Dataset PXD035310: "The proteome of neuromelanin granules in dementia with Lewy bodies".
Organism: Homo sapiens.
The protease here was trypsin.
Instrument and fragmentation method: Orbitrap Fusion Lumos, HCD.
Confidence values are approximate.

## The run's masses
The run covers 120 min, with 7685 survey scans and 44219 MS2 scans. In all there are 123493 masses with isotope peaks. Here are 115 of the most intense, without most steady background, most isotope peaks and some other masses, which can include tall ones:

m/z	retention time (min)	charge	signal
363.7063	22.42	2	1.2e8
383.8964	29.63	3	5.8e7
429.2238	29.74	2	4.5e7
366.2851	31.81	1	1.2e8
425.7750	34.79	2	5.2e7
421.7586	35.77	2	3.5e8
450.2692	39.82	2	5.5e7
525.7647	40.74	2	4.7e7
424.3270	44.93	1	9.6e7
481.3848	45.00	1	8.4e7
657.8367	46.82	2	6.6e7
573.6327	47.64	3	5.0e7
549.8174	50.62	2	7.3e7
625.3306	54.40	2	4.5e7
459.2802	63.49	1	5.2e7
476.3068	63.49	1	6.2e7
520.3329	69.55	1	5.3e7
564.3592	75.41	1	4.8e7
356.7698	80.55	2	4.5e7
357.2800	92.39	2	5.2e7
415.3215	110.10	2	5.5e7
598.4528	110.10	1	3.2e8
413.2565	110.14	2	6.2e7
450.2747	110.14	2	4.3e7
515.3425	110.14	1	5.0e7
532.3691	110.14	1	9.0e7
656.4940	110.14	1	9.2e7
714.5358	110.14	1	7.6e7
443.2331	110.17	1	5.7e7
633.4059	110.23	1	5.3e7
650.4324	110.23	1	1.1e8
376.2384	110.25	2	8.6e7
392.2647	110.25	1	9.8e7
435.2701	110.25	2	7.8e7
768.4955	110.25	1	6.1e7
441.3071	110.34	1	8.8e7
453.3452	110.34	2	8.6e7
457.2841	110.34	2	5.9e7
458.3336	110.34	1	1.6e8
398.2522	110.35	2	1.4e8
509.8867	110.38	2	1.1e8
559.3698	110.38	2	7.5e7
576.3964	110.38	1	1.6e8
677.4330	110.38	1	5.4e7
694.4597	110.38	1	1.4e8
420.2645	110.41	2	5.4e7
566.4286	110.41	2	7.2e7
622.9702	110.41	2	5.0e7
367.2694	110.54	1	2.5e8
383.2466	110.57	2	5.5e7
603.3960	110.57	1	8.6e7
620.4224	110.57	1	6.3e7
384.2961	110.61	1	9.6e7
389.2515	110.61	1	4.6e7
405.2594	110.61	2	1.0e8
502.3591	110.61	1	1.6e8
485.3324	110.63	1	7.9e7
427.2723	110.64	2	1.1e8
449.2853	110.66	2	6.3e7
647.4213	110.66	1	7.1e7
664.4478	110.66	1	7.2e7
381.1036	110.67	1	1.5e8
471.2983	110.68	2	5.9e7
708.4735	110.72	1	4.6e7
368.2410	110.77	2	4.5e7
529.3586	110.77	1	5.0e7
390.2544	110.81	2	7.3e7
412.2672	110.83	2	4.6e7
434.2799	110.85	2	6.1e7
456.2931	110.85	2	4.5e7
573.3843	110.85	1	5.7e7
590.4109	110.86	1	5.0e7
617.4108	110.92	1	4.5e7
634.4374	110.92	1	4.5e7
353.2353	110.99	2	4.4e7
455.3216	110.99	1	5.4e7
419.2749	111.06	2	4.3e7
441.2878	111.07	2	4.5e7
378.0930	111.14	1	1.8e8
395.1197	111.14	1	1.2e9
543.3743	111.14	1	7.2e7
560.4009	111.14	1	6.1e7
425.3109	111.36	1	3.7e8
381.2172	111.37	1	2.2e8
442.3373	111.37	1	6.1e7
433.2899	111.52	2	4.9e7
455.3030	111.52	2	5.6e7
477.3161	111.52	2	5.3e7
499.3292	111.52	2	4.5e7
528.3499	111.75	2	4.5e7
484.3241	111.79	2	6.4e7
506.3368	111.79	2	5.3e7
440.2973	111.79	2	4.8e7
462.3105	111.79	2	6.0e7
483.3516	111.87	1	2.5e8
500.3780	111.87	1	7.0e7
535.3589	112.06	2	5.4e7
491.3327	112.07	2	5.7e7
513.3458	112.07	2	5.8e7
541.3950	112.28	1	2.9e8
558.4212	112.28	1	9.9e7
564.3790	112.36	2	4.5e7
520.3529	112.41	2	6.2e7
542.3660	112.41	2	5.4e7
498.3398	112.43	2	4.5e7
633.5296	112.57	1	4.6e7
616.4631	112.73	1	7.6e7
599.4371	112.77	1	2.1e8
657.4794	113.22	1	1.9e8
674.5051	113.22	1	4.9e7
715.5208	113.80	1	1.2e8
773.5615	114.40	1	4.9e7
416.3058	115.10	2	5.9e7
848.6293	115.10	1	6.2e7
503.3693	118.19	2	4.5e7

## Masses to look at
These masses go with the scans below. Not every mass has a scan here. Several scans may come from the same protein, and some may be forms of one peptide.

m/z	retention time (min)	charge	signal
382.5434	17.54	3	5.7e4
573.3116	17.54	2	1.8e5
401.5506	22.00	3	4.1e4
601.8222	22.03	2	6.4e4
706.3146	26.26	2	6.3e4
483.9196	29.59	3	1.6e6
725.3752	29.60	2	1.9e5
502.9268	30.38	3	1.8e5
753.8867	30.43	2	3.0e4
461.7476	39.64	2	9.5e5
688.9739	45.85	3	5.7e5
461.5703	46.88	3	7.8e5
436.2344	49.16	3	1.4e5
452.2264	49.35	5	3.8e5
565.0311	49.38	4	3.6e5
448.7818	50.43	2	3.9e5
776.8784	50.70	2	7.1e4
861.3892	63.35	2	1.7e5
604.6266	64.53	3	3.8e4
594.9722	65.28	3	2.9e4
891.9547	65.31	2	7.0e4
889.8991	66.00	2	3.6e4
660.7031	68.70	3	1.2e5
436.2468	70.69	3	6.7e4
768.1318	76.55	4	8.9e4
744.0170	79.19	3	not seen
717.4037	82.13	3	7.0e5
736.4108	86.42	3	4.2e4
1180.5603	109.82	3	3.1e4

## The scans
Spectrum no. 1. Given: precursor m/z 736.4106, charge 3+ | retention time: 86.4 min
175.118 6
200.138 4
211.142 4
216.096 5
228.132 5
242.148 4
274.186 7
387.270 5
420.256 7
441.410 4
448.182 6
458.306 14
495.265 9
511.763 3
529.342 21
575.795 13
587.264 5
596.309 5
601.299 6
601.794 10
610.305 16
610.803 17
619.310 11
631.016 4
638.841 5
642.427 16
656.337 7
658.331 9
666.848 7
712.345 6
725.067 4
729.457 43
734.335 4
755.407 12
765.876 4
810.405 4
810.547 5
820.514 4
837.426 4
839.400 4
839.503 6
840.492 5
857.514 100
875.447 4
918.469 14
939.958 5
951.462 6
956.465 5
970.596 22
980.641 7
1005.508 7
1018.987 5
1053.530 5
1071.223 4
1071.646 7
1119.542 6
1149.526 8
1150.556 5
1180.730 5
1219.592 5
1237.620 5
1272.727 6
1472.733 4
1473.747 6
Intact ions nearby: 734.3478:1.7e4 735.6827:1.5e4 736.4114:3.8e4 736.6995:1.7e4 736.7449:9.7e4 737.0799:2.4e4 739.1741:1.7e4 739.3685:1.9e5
Likeliest peptide: QYK[Carbamidomethyl]PVVYSNTIQSLAAIVR, speculative, 25%; else [Carbamidomethyl]-QYKPVVYSNTIQSLAAIVR, speculative, 20%; else other, tentative, 55%
Same sequence; the site is what is uncertain.
Source protein: Guanine nucleotide-binding protein G(o) subunit alpha (GNAO1, P09471), if the peptide is right
Fragments explained for the leading candidate: y1 at 175.118 | int. NT at 216.096 | int. IQ at 242.148 | y2 at 274.186 | y3 at 387.270 | y8-H2O++ at 420.256 | y4 at 458.306 | b8++ at 511.763 | y5 at 529.342 | b10-H2O++ at 610.305 | b10-NH3++ at 610.803 | b10++ at 619.310 | y6 at 642.427 | b5-NH3 at 656.337 | b11-H2O++ at 666.848 | y7 at 729.457 | b6-NH3 at 755.407 | y8-H2O at 839.503 | y8-NH3 at 840.492 | y8 at 857.514 | b7-NH3 at 918.469 | y9 at 970.596 | y10 at 1071.646 | b9-NH3 at 1119.542 | b10-H2O at 1219.592 | b10 at 1237.620 | y12 at 1272.727

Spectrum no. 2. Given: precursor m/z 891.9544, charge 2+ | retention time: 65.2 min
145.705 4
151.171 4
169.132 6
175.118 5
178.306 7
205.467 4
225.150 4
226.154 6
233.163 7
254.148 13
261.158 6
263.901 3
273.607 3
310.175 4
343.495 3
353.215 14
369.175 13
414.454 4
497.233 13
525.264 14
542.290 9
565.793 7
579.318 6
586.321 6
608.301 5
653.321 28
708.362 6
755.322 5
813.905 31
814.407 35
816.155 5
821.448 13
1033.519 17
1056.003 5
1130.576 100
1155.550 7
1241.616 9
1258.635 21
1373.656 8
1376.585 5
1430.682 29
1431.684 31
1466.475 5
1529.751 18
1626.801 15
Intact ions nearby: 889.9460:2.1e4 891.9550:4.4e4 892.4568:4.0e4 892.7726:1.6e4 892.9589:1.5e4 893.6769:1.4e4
Likeliest peptide: [Carbamidomethyl]-VPVGDQPPDIEYQIR, good, 85%; else other, speculative, 15%
Source protein: Dynamin-3 (DNM3, Q9UQ16)
Peaks accounted for: y1 at 175.118 | a2 at 226.154 | b2 at 254.148 | b3 at 353.215 | int. PVGD at 369.175 | int. PVGDQ at 497.233 | b5 at 525.264 | y9++ at 565.793 | y4 at 579.318 | b6 at 653.321 | y5 at 708.362 | y14++ at 813.905 | y14++ M+1 at 814.407 | y6 at 821.448 | y8 at 1033.519 | y9 at 1130.576 | y10-NH3 at 1241.616 | y10 at 1258.635 | y11 at 1373.656 | y12 at 1430.682 | y12 M+1 at 1431.684 | y13 at 1529.751 | y14 at 1626.801

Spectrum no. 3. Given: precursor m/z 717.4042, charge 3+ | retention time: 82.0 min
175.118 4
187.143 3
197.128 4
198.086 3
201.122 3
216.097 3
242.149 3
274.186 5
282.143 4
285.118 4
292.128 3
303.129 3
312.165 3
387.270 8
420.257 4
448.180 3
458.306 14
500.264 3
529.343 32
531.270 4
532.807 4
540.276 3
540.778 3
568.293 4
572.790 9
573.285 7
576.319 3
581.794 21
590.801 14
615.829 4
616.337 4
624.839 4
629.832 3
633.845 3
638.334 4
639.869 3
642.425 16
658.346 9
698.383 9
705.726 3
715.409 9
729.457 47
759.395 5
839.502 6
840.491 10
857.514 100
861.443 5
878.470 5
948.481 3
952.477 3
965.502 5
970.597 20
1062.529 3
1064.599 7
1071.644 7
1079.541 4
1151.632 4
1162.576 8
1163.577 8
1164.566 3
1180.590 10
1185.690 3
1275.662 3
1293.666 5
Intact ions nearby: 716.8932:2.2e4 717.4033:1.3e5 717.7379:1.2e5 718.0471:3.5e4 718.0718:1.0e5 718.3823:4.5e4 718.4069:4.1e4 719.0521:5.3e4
Likeliest peptide: QYKPVVYSNTIQSLAAIVR, firm, 99%
Source protein: Guanine nucleotide-binding protein G(o) subunit alpha (GNAO1, P09471)
Peaks accounted for: y1 at 175.118 | int. PV at 197.128 | int. NT-H2O at 198.086 | int. SL at 201.122 | int. NT at 216.097 | int. IQ at 242.149 | y2 at 274.186 | int. SNT-H2O at 285.118 | b2 at 292.128 | int. SNT at 303.129 | y3 at 387.270 | y8-H2O++ at 420.257 | y4 at 458.306 | y5 at 529.343 | b9-H2O++ at 531.270 | b9++ at 540.276 | b9++ M+1 at 540.778 | b10-H2O++ at 581.794 | b10++ at 590.801 | b5 at 616.337 | b11-H2O++ at 638.334 | y6 at 642.425 | b6-NH3 at 698.383 | b6 at 715.409 | y7 at 729.457 | y8-H2O at 839.502 | y8-NH3 at 840.491 | y8 at 857.514 | b7-NH3 at 861.443 | b7 at 878.470 | b8-NH3 at 948.481 | b8 at 965.502 | y9 at 970.597 | y10 at 1071.644 | b9 at 1079.541 | b10-H2O at 1162.576 | b10-H2O M+1 at 1163.577 | b10 at 1180.590 | y11 at 1185.690 | b11-H2O at 1275.662 | b11 at 1293.666

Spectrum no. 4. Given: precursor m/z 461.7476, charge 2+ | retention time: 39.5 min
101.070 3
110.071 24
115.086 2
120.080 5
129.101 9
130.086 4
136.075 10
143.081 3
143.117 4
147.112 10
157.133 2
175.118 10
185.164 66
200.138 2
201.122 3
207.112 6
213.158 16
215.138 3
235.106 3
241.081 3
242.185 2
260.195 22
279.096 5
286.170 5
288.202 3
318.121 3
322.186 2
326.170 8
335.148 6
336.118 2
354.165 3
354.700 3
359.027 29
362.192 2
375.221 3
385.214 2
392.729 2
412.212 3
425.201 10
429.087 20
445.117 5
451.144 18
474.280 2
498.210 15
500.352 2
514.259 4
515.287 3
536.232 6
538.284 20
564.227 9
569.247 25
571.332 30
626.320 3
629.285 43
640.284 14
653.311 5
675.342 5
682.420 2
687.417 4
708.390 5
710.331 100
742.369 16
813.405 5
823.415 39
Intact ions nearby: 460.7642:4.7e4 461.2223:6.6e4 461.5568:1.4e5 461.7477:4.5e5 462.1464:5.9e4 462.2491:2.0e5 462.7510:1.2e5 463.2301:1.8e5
Likeliest peptide: VLGDYDIK, firm, 99%
Source protein: Synapsin-2 (SYN2, Q92777)
Peaks accounted for: y1-H2O at 129.101 | y1-NH3 at 130.086 | Y immonium at 136.075 | y1 at 147.112 | a2 at 185.164 | b2 at 213.158 | a3 at 242.185 | y2 at 260.195 | int. DY at 279.096 | int. GDY at 336.118 | y3 at 375.221 | y7++ at 412.212 | int. GDYD at 451.144 | y4 at 538.284 | y5 at 653.311 | y6 at 710.331 | y7 at 823.415
Likely also present: RLDEDLAAYC[Carbamidomethyl]R (3+, m/z 461.22): y1 at 175.118 | y2 at 335.148 | y3 at 498.210 | b4 at 514.259 | y4 at 569.247 | b5 at 629.285 | y5 at 640.284 | b6 at 742.369 | b7 at 813.405

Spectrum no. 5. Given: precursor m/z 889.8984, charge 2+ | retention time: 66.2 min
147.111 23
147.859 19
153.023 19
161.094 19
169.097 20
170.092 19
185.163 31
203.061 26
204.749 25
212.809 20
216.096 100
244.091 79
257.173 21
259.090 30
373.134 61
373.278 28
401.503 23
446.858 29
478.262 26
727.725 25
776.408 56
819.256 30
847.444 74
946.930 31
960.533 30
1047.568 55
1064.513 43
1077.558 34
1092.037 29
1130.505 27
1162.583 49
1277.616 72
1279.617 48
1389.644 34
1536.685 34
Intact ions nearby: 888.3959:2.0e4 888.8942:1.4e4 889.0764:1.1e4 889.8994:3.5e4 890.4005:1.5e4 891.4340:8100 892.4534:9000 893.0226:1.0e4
Likeliest peptide: [Carbamidomethyl]-DAEEDDSLANSSDLLK, fair, 70%; else other, speculative, 30%
Source protein: Proenkephalin-A (PENK, P01210), if the peptide is right
Peaks accounted for: y1 at 147.111 | a2 at 216.096 | b2 at 244.091 | int. EE at 259.090 | b3 at 373.134 | y3 at 373.278 | y7 at 776.408 | b7 at 819.256 | y8 at 847.444 | y9 at 960.533 | y10 at 1047.568 | y11 at 1162.583 | y12 at 1277.616

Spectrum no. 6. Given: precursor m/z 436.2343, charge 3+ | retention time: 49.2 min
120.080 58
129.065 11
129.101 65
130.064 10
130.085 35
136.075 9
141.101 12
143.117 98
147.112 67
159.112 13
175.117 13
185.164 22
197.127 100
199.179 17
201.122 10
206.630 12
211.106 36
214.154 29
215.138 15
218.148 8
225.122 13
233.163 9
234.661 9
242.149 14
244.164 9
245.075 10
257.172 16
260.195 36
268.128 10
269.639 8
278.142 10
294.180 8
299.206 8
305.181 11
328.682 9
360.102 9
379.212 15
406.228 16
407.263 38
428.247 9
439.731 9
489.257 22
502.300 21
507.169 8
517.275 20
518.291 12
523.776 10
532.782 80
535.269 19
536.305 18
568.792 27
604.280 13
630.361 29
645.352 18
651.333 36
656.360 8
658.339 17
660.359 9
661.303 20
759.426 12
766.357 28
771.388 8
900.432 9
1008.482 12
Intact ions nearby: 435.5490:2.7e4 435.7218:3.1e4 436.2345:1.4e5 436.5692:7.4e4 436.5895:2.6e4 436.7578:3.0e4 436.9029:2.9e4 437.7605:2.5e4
Likeliest peptide: [Carbamidomethyl]-LKEIDDEFIK, good, 85%; else other, speculative, 15%
Source protein: Atlastin-1 (ATL1, Q8WXF7)
Peaks accounted for: F immonium at 120.080 | y1-H2O at 129.101 | y1-NH3 at 130.085 | b2-H2O++ at 141.101 | a1 at 143.117 | y1 at 147.112 | y2 at 260.195 | b2 at 299.206 | b5++ at 328.682 | int. DDE at 360.102 | y3 at 407.263 | b3 at 428.247 | int. DDEF at 507.169 | y4-H2O at 518.291 | y4 at 536.305 | y9++ at 568.792 | y5 at 651.333 | b5 at 656.360 | y6 at 766.357 | b6 at 771.388 | b7 at 900.432 | y8 at 1008.482

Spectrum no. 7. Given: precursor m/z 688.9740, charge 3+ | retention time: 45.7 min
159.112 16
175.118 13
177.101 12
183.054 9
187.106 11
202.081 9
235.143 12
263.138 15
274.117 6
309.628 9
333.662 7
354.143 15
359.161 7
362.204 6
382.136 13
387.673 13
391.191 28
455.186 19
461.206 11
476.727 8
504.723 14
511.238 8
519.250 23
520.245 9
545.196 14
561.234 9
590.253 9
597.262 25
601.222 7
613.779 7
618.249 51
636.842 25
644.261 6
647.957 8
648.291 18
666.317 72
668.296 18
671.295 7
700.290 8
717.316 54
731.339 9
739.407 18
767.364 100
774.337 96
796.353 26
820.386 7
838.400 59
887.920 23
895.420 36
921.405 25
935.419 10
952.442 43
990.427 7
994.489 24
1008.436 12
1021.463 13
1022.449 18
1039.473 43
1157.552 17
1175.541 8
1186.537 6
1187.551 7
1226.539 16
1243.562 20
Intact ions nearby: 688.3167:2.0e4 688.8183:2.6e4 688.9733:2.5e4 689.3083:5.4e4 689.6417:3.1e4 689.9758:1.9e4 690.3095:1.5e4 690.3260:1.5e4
Likeliest peptide: HGDGGRHGDGYRHPESSSR isolated at M+1, tentative, 45%; else other, tentative, 55%
Source protein: ATP-dependent RNA helicase DDX42 (DDX42, Q86XP3), if the peptide is right
Peaks accounted for: y1 at 175.118 | b7++ at 359.161 | b8++ at 387.673 | b7-NH3 at 700.290 | b7 at 717.316 | b8 at 774.337 | y17++ at 935.419 | y10-H2O at 1157.552

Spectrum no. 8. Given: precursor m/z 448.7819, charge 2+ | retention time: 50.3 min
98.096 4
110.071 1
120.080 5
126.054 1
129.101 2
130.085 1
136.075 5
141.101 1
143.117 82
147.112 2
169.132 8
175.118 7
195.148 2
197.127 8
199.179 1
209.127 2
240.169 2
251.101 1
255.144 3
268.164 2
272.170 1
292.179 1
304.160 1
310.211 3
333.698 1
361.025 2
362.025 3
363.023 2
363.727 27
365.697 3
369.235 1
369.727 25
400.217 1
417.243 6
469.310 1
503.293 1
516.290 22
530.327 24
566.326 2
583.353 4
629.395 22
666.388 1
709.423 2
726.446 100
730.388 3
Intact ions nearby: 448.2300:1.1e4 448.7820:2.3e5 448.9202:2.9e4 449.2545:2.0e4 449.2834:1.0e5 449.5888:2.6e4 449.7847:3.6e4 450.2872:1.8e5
Likeliest peptide: [Carbamidomethyl]-IPVIIER, good, 90%
Source protein: Microtubule-associated protein 1 light chain 3 beta 2 (MAP1LC3B2, A6NCE7) (or a close relative)
Peaks accounted for: a1 at 143.117 | int. PV-CO at 169.132 | y1 at 175.118 | int. PV at 197.127 | a2 at 240.169 | b2 at 268.164 | y2 at 304.160 | int. PVI at 310.211 | y6++ at 363.727 | y3-NH3 at 400.217 | y3 at 417.243 | y4 at 530.327 | y5 at 629.395 | y6-NH3 at 709.423 | y6 at 726.446

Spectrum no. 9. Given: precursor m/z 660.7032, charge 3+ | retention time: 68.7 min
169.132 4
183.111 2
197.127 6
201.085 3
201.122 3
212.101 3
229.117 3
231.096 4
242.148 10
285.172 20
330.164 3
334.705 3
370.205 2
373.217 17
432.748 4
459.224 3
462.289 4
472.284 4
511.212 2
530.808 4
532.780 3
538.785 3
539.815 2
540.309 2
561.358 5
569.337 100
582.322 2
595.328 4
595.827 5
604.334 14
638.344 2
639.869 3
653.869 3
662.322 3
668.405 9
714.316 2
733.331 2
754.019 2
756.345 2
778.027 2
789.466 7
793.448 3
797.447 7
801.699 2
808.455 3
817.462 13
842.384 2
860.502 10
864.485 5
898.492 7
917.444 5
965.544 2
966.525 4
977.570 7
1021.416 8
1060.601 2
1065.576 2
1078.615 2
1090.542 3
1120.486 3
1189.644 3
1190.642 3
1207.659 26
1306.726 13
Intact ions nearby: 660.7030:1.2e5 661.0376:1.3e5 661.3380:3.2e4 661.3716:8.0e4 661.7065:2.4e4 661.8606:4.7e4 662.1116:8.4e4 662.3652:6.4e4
Likeliest peptide: no confident match

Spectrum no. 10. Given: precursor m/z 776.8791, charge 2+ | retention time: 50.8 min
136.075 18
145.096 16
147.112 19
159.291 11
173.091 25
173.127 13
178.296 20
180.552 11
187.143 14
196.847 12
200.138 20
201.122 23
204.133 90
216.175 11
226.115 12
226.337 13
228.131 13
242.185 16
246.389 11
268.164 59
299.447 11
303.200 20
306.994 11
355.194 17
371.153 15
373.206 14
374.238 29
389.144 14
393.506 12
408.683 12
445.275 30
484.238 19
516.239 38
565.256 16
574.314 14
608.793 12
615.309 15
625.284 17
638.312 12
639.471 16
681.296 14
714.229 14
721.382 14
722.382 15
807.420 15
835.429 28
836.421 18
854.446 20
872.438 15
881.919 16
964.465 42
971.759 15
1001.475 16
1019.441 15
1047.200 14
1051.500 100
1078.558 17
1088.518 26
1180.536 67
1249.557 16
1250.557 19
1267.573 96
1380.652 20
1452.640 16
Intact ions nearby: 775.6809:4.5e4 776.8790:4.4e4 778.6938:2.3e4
Likeliest peptide: ATLSESENFEAAVGK, firm, 99%
Source protein: N-acylethanolamine-hydrolyzing acid amidase (NAAA, Q02083)
Peaks accounted for: a2 at 145.096 | y1 at 147.112 | b2 at 173.091 | int. LS-CO at 173.127 | int. LS at 201.122 | y2 at 204.133 | int. AVG at 228.131 | b3-H2O at 268.164 | y3 at 303.200 | b4-H2O at 355.194 | b4 at 373.206 | y4 at 374.238 | y5 at 445.275 | b5-H2O at 484.238 | y6 at 574.314 | y12-H2O++ at 625.284 | y7 at 721.382 | y8 at 835.429 | y9 at 964.465 | y10 at 1051.500 | y11 at 1180.536 | y12-H2O at 1249.557 | b12 at 1250.557 | y12 at 1267.573 | y13 at 1380.652

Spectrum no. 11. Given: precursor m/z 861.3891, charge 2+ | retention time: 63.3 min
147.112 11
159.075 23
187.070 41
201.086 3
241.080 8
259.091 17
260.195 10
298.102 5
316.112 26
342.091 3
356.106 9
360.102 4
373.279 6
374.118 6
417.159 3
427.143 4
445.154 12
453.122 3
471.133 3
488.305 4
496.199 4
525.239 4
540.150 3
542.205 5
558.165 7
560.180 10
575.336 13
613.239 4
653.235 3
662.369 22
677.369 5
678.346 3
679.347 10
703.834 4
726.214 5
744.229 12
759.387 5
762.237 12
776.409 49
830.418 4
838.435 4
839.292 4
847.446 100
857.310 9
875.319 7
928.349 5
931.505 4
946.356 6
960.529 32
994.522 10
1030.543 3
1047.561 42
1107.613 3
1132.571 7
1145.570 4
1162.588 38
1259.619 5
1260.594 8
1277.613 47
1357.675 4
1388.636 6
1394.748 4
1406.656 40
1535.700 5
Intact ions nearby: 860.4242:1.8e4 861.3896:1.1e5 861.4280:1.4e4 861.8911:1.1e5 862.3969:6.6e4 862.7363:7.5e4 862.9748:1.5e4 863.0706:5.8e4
Likeliest peptide: DAEEDDSLANSSDLLK, firm, 99%
Source protein: Proenkephalin-A (PENK, P01210)
Peaks accounted for: y1 at 147.112 | a2 at 159.075 | b2 at 187.070 | int. AE at 201.086 | int. EE-H2O at 241.080 | int. EE at 259.091 | y2 at 260.195 | b3-H2O at 298.102 | b3 at 316.112 | int. EDD-H2O at 342.091 | int. EED-H2O at 356.106 | int. EDD at 360.102 | y3 at 373.279 | int. EED at 374.118 | a4 at 417.159 | b4-H2O at 427.143 | b4 at 445.154 | y4 at 488.305 | b5 at 560.180 | y5 at 575.336 | y6 at 662.369 | y13++ at 703.834 | b7-H2O at 744.229 | y7-NH3 at 759.387 | b7 at 762.237 | y7 at 776.409 | y8-NH3 at 830.418 | y8 at 847.446 | b8-H2O at 857.310 | b8 at 875.319 | b9-H2O at 928.349 | b9 at 946.356 | y9 at 960.529 | y10-NH3 at 1030.543 | y10 at 1047.561 | y11-NH3 at 1145.570 | y11 at 1162.588 | y12-NH3 at 1260.594 | y12 at 1277.613 | y13-H2O at 1388.636 | y13 at 1406.656 | y14 at 1535.700

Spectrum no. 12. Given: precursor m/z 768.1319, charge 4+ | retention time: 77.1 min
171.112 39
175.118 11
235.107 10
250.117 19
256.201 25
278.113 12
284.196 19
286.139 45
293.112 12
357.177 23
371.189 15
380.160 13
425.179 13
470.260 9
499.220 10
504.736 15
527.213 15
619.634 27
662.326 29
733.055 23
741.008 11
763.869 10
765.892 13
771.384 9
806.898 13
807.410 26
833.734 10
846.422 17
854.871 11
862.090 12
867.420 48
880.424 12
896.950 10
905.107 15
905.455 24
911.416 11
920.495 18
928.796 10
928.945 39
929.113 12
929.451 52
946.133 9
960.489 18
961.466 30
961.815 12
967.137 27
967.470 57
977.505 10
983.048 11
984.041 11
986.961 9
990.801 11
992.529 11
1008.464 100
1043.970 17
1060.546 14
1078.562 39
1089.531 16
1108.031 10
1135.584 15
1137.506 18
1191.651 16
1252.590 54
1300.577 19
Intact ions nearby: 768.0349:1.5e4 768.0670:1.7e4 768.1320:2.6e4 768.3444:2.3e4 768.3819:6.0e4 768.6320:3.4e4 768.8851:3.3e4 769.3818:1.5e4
Likeliest peptide: VADALTNAVAH[Carbamidomethyl]VDDM[Oxidation]PNALSALSDLHAHK, speculative, 15%; else VADALTNAVAHVDD[Carbamidomethyl]M[Oxidation]PNALSALSDLHAHK, speculative, 10%; else other, fair, 75%
Same sequence; the site is what is uncertain.
Source protein: Hemoglobin subunit alpha (HBA1, P69905) (or a close relative), if the peptide is right
Fragments explained for the leading candidate: b2 at 171.112 | b3 at 286.139 | b4 at 357.177 | int. ADAL at 371.189 | b5 at 470.260 | precursor-NH3++++ at 763.869 | y7 at 807.410 | y23+++ at 833.734 | y24+++ at 867.420 | y25+++ at 905.107 | y8 at 920.495 | y26+++ at 928.796 | b27+++ at 929.451 | y27+++ at 967.137 | y27+++ M+1 at 967.470 | y10-H2O at 1060.546 | y10 at 1078.562 | y20++ at 1108.031 | y11 at 1191.651

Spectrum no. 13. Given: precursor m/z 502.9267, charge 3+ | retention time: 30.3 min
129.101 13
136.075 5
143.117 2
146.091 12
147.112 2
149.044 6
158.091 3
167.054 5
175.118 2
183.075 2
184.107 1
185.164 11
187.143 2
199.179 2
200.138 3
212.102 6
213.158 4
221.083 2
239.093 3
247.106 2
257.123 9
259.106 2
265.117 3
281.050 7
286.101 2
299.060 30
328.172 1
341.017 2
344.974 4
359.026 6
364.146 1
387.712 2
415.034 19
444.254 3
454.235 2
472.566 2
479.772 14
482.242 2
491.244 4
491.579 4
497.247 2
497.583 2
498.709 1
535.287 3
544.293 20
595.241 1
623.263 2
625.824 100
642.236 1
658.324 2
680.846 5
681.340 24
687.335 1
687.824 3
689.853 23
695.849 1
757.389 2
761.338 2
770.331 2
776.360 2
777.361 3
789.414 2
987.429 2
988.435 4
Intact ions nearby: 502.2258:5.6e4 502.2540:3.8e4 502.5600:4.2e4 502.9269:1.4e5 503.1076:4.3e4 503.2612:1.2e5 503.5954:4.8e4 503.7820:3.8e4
Likeliest peptide: [Carbamidomethyl]-AQYEALVETNRR, good, 85%; else other, speculative, 15%
Peaks accounted for: Y immonium at 136.075 | y1-NH3 at 158.091 | y1 at 175.118 | int. LV-CO at 185.164 | int. LV at 213.158 | b2 at 257.123 | int. YEA at 364.146 | y6++ at 387.712 | y7++ at 444.254 | y8++ at 479.772 | precursor-NH3+++ at 497.247 | precursor-NH3+++ M+1 at 497.583 | y9-H2O++ at 535.287 | y9++ at 544.293 | y10++ at 625.824 | y5-NH3 at 658.324 | y11-H2O++ at 680.846 | y11-NH3++ at 681.340 | y11++ at 689.853 | y6-NH3 at 757.389

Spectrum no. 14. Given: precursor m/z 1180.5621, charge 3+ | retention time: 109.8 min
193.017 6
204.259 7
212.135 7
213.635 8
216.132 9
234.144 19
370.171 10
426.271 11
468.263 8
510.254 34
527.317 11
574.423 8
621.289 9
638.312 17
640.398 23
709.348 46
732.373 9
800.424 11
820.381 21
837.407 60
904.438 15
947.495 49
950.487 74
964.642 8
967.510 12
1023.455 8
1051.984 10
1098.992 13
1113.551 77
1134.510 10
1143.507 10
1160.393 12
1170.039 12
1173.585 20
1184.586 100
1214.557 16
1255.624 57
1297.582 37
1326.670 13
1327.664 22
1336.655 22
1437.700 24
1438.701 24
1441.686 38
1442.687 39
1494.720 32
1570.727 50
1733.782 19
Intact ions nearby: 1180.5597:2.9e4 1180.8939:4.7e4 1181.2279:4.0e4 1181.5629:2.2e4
Likeliest peptide: KSPLTIC[Carbamidomethyl]FPEYTGPNTYEDAAAYIQAQFESK, firm, 99%
Source protein: Guanine nucleotide-binding protein G(o) subunit alpha (GNAO1, P09471)
Peaks accounted for: b4++ at 213.635 | b2 at 216.132 | y2 at 234.144 | int. TGPN at 370.171 | b4 at 426.271 | y4 at 510.254 | b5 at 527.317 | y5-NH3 at 621.289 | y5 at 638.312 | b6 at 640.398 | y6 at 709.348 | int. PLTIC[Carbamidomethyl]F at 732.373 | b7 at 800.424 | y7-NH3 at 820.381 | y7 at 837.407 | b8 at 947.495 | y8 at 950.487 | y19++ at 1051.984 | b19-NH3++ at 1098.992 | y9 at 1113.551 | b20-NH3++ at 1134.510 | b10 at 1173.585 | y10 at 1184.586 | y11 at 1255.624 | y12 at 1326.670 | b11 at 1336.655 | b12 at 1437.700 | b12 M+1 at 1438.701 | y13 at 1441.686 | y13 M+1 at 1442.687 | b13 at 1494.720 | y14 at 1570.727 | y15 at 1733.782

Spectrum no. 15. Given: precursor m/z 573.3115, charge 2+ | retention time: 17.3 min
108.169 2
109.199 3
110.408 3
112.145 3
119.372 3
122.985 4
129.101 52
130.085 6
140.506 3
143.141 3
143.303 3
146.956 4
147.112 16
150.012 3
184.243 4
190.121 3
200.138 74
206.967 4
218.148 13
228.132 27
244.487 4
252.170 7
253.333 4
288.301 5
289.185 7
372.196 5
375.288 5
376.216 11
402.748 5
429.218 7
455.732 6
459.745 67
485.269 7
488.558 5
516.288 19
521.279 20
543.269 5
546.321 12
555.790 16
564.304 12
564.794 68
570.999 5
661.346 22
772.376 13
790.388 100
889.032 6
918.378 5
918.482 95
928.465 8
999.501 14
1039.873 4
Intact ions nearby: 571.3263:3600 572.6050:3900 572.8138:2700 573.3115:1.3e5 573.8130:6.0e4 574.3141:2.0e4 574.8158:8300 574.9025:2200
Likeliest peptide: NLKEDGISAAK, firm, 99%
Source protein: Guanine nucleotide-binding protein G(o) subunit alpha (GNAO1, P09471)
Peaks accounted for: y1-H2O at 129.101 | y1-NH3 at 130.085 | y1 at 147.112 | a2 at 200.138 | y2 at 218.148 | b2 at 228.132 | y3 at 289.185 | y4 at 376.216 | b8++ at 429.218 | b9-H2O++ at 455.732 | y9++ at 459.745 | b4 at 485.269 | y10++ at 516.288 | y6 at 546.321 | precursor-H2O++ at 564.304 | precursor-NH3++ at 564.794 | y7 at 661.346 | y8-H2O at 772.376 | y8 at 790.388 | y9 at 918.482 | b9 at 928.465 | b10 at 999.501

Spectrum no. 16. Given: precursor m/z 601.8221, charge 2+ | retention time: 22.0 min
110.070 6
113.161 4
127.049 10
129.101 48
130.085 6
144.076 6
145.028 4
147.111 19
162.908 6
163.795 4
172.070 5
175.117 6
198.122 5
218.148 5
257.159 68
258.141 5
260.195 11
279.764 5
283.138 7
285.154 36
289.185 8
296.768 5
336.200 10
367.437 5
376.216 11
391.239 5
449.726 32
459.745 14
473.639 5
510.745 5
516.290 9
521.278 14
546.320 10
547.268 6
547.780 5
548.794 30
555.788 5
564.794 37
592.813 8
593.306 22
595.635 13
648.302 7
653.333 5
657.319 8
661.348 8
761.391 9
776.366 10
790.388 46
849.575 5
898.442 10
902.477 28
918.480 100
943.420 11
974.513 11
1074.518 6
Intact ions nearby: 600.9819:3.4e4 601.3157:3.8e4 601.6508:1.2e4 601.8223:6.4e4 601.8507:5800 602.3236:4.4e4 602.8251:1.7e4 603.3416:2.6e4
Relative to scan 15, this peptide measures about 57.02 Da heavier. Recurring here: scan 15's y3, y4, y6, y7, y8, y9, y9++ and y10++. Shifted by that mass: scan 15's b2 to 285.154.
Likeliest peptide: [Carbamidomethyl]-NLKEDGISAAK, good, 85%; else other, speculative, 15%
Source protein: Guanine nucleotide-binding protein G(o) subunit alpha (GNAO1, P09471)
Peaks accounted for: y1-H2O at 129.101 | y1-NH3 at 130.085 | a1 at 144.076 | y1 at 147.111 | b1 at 172.070 | y2 at 218.148 | a2 at 257.159 | int. KE at 258.141 | b2 at 285.154 | y3 at 289.185 | y4 at 376.216 | y9++ at 459.745 | y10++ at 516.290 | y6 at 546.320 | precursor-H2O++ at 592.813 | precursor-NH3++ at 593.306 | b5 at 657.319 | y7 at 661.348 | y8 at 790.388 | y9 at 918.480

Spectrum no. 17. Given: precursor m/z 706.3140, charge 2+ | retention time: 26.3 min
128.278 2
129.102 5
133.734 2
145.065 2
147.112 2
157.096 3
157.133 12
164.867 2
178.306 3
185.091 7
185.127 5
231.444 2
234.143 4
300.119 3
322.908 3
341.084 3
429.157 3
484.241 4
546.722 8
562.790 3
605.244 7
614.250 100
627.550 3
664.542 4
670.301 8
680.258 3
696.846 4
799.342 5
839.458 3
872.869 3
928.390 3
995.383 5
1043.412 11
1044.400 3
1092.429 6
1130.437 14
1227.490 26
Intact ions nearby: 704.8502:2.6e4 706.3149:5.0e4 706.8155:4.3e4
Likeliest peptide: ALPSDEEGESYSK, firm, 99%
Source protein: Proenkephalin-A (PENK, P01210)
Peaks accounted for: y1-H2O at 129.102 | y1 at 147.112 | int. PS-CO at 157.096 | a2 at 157.133 | int. PS at 185.091 | b2 at 185.127 | y2 at 234.143 | int. PSD at 300.119 | int. PSDE at 429.157 | b5 at 484.241 | y11-H2O++ at 605.244 | y11++ at 614.250 | y6 at 670.301 | b8 at 799.342 | b9 at 928.390 | y9 at 1043.412 | y10 at 1130.437 | y11 at 1227.490

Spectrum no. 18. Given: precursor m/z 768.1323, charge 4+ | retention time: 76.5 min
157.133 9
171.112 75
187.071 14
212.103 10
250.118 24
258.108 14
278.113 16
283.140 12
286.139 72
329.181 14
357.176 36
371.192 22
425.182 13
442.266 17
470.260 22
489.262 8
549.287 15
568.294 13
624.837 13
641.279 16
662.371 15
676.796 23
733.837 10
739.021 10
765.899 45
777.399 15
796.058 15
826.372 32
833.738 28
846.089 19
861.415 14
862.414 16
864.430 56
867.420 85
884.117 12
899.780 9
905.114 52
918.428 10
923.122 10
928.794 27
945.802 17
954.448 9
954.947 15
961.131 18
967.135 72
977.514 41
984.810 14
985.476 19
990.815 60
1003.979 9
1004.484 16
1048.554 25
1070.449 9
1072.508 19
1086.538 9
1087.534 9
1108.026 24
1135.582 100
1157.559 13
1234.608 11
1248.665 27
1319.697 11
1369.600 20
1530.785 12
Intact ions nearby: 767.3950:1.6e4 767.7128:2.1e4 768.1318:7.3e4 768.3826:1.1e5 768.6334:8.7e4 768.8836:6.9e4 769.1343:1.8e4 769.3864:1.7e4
Likeliest peptide: VADALTNAVAHVDDM[Oxidation]PNALSALSDLHAH[Carbamidomethyl]K, speculative, 35%; else VADALTNAVAHVDDM[Oxidation]PNALSALSDLH[Carbamidomethyl]AHK, speculative, 35%; else other, speculative, 30%
Same sequence; the site is what is uncertain.
Source protein: Hemoglobin subunit alpha (HBA1, P69905) (or a close relative), if the peptide is right
Fragments explained for the leading candidate: b2 at 171.112 | int. AD at 187.071 | int. PN at 212.103 | int. ADA at 258.108 | int. PNA at 283.140 | b3 at 286.139 | a4 at 329.181 | b4 at 357.176 | int. ADAL at 371.192 | a5 at 442.266 | b5 at 470.260 | y8++ at 489.262 | y4 at 549.287 | y10++ at 568.294 | y11++ at 624.837 | y5 at 662.371 | y20+++ at 739.021 | y14++ at 765.899 | y6 at 777.399 | y23+++ at 833.738 | y7 at 864.430 | y24+++ at 867.420 | y25+++ at 905.114 | y26+++ at 928.794 | y17++ at 954.448 | y17++ M+1 at 954.947 | y27+++ at 967.135 | y8 at 977.514 | y28+++ at 990.815 | y18++ at 1003.979 | y18++ M+1 at 1004.484 | y9 at 1048.554 | y19++ at 1072.508 | y20++ at 1108.026 | y10 at 1135.582 | y21++ at 1157.559 | y11 at 1248.665 | y12 at 1319.697 | y14 at 1530.785

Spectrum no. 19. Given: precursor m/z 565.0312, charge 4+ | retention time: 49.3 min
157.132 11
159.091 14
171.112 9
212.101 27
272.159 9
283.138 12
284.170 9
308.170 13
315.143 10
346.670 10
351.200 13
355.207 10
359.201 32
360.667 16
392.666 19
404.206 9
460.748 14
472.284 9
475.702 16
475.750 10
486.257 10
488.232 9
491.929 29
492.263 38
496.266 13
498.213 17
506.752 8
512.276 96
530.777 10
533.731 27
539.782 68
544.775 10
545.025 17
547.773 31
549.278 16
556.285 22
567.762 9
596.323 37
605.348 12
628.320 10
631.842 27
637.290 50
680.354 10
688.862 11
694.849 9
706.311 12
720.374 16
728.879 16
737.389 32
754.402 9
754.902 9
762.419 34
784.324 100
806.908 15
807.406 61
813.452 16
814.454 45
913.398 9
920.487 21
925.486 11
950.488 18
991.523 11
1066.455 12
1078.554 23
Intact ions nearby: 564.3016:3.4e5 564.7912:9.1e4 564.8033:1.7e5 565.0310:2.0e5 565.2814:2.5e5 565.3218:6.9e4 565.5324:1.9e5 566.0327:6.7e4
Likeliest peptide: VAHVDDM[Oxidation]PNALSALSDLHAHK, firm, 99%
Source protein: Hemoglobin subunit alpha (HBA1, P69905) (or a close relative)
Peaks accounted for: b2 at 171.112 | int. PN at 212.101 | int. ALS at 272.159 | int. PNA at 283.138 | y2 at 284.170 | b3 at 308.170 | y3 at 355.207 | b7++ at 392.666 | y7++ at 404.206 | y8++ at 460.748 | y14+++ at 491.929 | y4 at 492.263 | y9++ at 496.266 | b9++ at 498.213 | y10-H2O++ at 530.777 | b10++ at 533.731 | y10++ at 539.782 | y11++ at 596.323 | y5 at 605.348 | y12++ at 631.842 | b6 at 637.290 | y13-NH3++ at 680.354 | y13++ at 688.862 | y6 at 720.374 | y14-NH3++ at 728.879 | y14++ at 737.389 | b7 at 784.324 | y7 at 807.406 | y8 at 920.487 | y9 at 991.523 | b10 at 1066.455 | y10 at 1078.554

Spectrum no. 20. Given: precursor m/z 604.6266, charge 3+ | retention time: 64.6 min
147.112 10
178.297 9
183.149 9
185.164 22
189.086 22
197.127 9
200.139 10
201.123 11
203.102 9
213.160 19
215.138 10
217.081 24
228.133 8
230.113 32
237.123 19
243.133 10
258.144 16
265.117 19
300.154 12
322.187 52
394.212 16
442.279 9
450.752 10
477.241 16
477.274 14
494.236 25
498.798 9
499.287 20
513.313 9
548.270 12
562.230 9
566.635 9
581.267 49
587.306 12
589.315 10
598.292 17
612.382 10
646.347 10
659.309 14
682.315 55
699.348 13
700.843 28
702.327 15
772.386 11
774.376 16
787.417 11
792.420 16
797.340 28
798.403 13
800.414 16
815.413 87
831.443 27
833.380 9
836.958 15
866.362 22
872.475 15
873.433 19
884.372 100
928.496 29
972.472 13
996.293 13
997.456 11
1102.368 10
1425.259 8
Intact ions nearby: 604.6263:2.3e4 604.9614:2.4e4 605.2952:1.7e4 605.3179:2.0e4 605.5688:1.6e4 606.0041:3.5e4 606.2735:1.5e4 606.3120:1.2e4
Likeliest peptide: TDLEKDIISDTSGDFR, firm, 99%
Source protein: Annexin A2 (ANXA2, P07355) (or a close relative)
Peaks accounted for: a2 at 189.086 | int. IS at 201.123 | int. LE-CO at 215.138 | b2 at 217.081 | int. LE at 243.133 | int. EK at 258.144 | y2 at 322.187 | y4 at 494.236 | y5 at 581.267 | b5 at 587.306 | y6 at 682.315 | b6 at 702.327 | a7 at 787.417 | y7 at 797.340 | y14++ at 798.403 | b7 at 815.413 | y8-H2O at 866.362 | y8 at 884.372 | b8 at 928.496 | y9 at 997.456

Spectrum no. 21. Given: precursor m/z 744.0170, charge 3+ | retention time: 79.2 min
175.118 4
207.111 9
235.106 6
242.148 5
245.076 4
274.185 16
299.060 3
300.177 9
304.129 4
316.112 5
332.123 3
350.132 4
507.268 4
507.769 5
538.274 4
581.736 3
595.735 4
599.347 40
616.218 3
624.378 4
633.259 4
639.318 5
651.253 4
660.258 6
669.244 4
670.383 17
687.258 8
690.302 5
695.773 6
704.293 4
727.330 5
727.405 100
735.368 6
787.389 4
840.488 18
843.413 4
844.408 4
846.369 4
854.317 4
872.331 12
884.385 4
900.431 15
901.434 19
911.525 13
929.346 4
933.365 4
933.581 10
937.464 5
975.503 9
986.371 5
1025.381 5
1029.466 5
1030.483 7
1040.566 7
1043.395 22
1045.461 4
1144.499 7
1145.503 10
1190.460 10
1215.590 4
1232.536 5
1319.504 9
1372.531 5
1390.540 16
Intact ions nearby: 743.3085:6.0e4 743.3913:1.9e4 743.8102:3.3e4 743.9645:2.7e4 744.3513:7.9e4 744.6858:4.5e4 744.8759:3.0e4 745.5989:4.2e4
Likeliest peptide: EGEAGGDAGQGGGFEALGAPLDVR, firm, 99%
Source protein: Kelch repeat and BTB domain-containing protein 11 (KBTBD11, O94819)
Peaks accounted for: y1 at 175.118 | int. ALG at 242.148 | y2 at 274.185 | y5++ at 300.177 | b3 at 316.112 | y5 at 599.347 | b7 at 616.218 | b8-H2O at 669.244 | y6 at 670.383 | b8 at 687.258 | y7 at 727.405 | y15-NH3++ at 735.368 | y8 at 840.488 | b10-H2O at 854.317 | b10 at 872.331 | y9 at 911.525 | b11 at 929.346 | b12 at 986.371 | b13-H2O at 1025.381 | y10 at 1040.566 | b13 at 1043.395 | b14 at 1190.460 | b15 at 1319.504 | b16-H2O at 1372.531 | b16 at 1390.540

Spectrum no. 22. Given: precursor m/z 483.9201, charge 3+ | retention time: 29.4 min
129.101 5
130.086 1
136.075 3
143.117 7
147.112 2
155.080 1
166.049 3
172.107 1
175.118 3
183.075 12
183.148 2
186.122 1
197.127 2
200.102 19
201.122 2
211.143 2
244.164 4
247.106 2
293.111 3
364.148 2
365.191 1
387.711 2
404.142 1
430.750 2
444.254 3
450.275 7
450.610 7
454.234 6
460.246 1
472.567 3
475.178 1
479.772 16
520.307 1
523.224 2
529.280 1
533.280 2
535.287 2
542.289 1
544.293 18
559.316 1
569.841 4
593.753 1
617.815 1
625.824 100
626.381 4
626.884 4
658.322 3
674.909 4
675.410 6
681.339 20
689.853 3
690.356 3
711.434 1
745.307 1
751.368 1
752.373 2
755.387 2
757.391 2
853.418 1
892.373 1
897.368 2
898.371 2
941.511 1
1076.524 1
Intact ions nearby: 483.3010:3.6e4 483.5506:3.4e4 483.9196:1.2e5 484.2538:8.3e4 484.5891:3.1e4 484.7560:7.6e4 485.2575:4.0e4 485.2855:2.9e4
Against scan 13, the neutral mass is about 57.02 Da lighter. Recurring here: scan 13's y1, y6++, y7++, y8++, y9++, y10++ and y11++. Moved by the same mass: that scan's b2 to 200.102.
Likeliest peptide: AQYEALVETNRR, firm, 99%
Peaks accounted for: Y immonium at 136.075 | a2 at 172.107 | y1 at 175.118 | b2-NH3 at 183.075 | b2 at 200.102 | int. YE at 293.111 | int. YEA at 364.148 | y6++ at 387.711 | y7++ at 444.254 | b4-NH3 at 475.178 | y8++ at 479.772 | y4-NH3 at 529.280 | y9-H2O++ at 535.287 | y9++ at 544.293 | y10++ at 625.824 | y11-NH3++ at 681.339 | y11++ at 689.853 | y11++ M+1 at 690.356 | y8-NH3 at 941.511

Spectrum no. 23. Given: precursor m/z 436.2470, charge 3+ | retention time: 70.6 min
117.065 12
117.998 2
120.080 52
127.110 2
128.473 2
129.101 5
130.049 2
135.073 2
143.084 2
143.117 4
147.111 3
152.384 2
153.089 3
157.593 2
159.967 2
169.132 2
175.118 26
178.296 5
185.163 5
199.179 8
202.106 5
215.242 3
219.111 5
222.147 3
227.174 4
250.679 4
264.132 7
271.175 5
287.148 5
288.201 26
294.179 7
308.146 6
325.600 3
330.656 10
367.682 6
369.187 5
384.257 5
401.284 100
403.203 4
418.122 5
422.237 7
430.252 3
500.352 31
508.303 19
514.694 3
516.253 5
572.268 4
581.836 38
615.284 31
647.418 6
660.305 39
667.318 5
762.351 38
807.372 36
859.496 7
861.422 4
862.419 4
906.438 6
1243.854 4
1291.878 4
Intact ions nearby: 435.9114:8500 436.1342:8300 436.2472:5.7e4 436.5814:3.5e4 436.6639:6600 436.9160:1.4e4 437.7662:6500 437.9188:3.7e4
Likeliest peptide: [Carbamidomethyl]-SFRPDFVLIR, good, 85%; else other, speculative, 15%
Source protein: Synapsin-2 (SYN2, Q92777)
Peaks accounted for: a1 at 117.065 | F immonium at 120.080 | y1 at 175.118 | int. LI-CO at 199.179 | int. LI at 227.174 | y4++ at 250.679 | a2 at 264.132 | y2-NH3 at 271.175 | y2 at 288.201 | b5++ at 330.656 | int. RPD at 369.187 | y3-NH3 at 384.257 | y3 at 401.284 | y7++ at 430.252 | y4 at 500.352 | y8++ at 508.303 | int. FRPD at 516.253 | y9++ at 581.836 | y5 at 647.418 | b5 at 660.305 | b6 at 807.372 | y7 at 859.496 | b7 at 906.438

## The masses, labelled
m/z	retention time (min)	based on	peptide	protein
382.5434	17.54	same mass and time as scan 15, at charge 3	NLKEDGISAAK	GNAO1
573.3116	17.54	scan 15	NLKEDGISAAK	GNAO1
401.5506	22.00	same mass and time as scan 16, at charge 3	[Carbamidomethyl]-NLKEDGISAAK	GNAO1
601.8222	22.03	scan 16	[Carbamidomethyl]-NLKEDGISAAK	GNAO1
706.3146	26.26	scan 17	ALPSDEEGESYSK	PENK
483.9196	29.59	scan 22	AQYEALVETNRR	-
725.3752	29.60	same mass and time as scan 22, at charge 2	AQYEALVETNRR	-
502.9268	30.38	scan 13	[Carbamidomethyl]-AQYEALVETNRR	-
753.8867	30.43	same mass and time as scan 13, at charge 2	[Carbamidomethyl]-AQYEALVETNRR	-
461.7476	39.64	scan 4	VLGDYDIK	SYN2
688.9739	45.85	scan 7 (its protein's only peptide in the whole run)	HGDGGRHGDGYRHPESSSR isolated at M+1 (only a guess)	DDX42, if the peptide is right (rests on one peptide)
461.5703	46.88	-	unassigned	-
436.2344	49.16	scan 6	[Carbamidomethyl]-LKEIDDEFIK	ATL1
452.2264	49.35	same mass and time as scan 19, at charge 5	VAHVDDM[Oxidation]PNALSALSDLHAHK	HBA1 (or a close relative)
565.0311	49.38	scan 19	VAHVDDM[Oxidation]PNALSALSDLHAHK	HBA1 (or a close relative)
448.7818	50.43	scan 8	[Carbamidomethyl]-IPVIIER	MAP1LC3B2 (or a close relative)
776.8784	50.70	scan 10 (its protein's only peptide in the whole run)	ATLSESENFEAAVGK	NAAA (rests on one peptide)
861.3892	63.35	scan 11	DAEEDDSLANSSDLLK	PENK
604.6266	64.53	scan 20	TDLEKDIISDTSGDFR	ANXA2 (or a close relative)
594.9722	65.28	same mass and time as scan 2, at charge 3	[Carbamidomethyl]-VPVGDQPPDIEYQIR	DNM3
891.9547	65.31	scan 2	[Carbamidomethyl]-VPVGDQPPDIEYQIR	DNM3
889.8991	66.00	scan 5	[Carbamidomethyl]-DAEEDDSLANSSDLLK (uncertain)	PENK, if the peptide is right
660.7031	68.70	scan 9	unassigned	-
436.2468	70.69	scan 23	[Carbamidomethyl]-SFRPDFVLIR	SYN2
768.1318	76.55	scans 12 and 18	VADALTNAVAHVDDM[Oxidation]PNALSALSDLHAH[Carbamidomethyl]K (only a guess)	HBA1 (or a close relative), if the peptide is right
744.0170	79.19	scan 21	EGEAGGDAGQGGGFEALGAPLDVR	KBTBD11
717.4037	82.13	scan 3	QYKPVVYSNTIQSLAAIVR	GNAO1
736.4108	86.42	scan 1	QYK[Carbamidomethyl]PVVYSNTIQSLAAIVR (only a guess)	GNAO1, if the peptide is right
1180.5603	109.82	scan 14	KSPLTIC[Carbamidomethyl]FPEYTGPNTYEDAAAYIQAQFESK	GNAO1

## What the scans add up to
- Scans 3, 14, 15 and 16: 3 peptides of Guanine nucleotide-binding protein G(o) subunit alpha (GNAO1, P09471). These scans cover residues 22-32, 68-86 and 281-311 of its 354 residues. Scan 1 may belong here too.
- Scans 4 and 23: 2 peptides of Synapsin-2 (SYN2, Q92777). These scans cover residues 135-142 and 177-186 of its 582 residues.
- Scans 11 and 17: 2 peptides of Proenkephalin-A (PENK, P01210). These scans cover residues 143-158 and 240-252 of its 267 residues. Scan 5 may belong here too.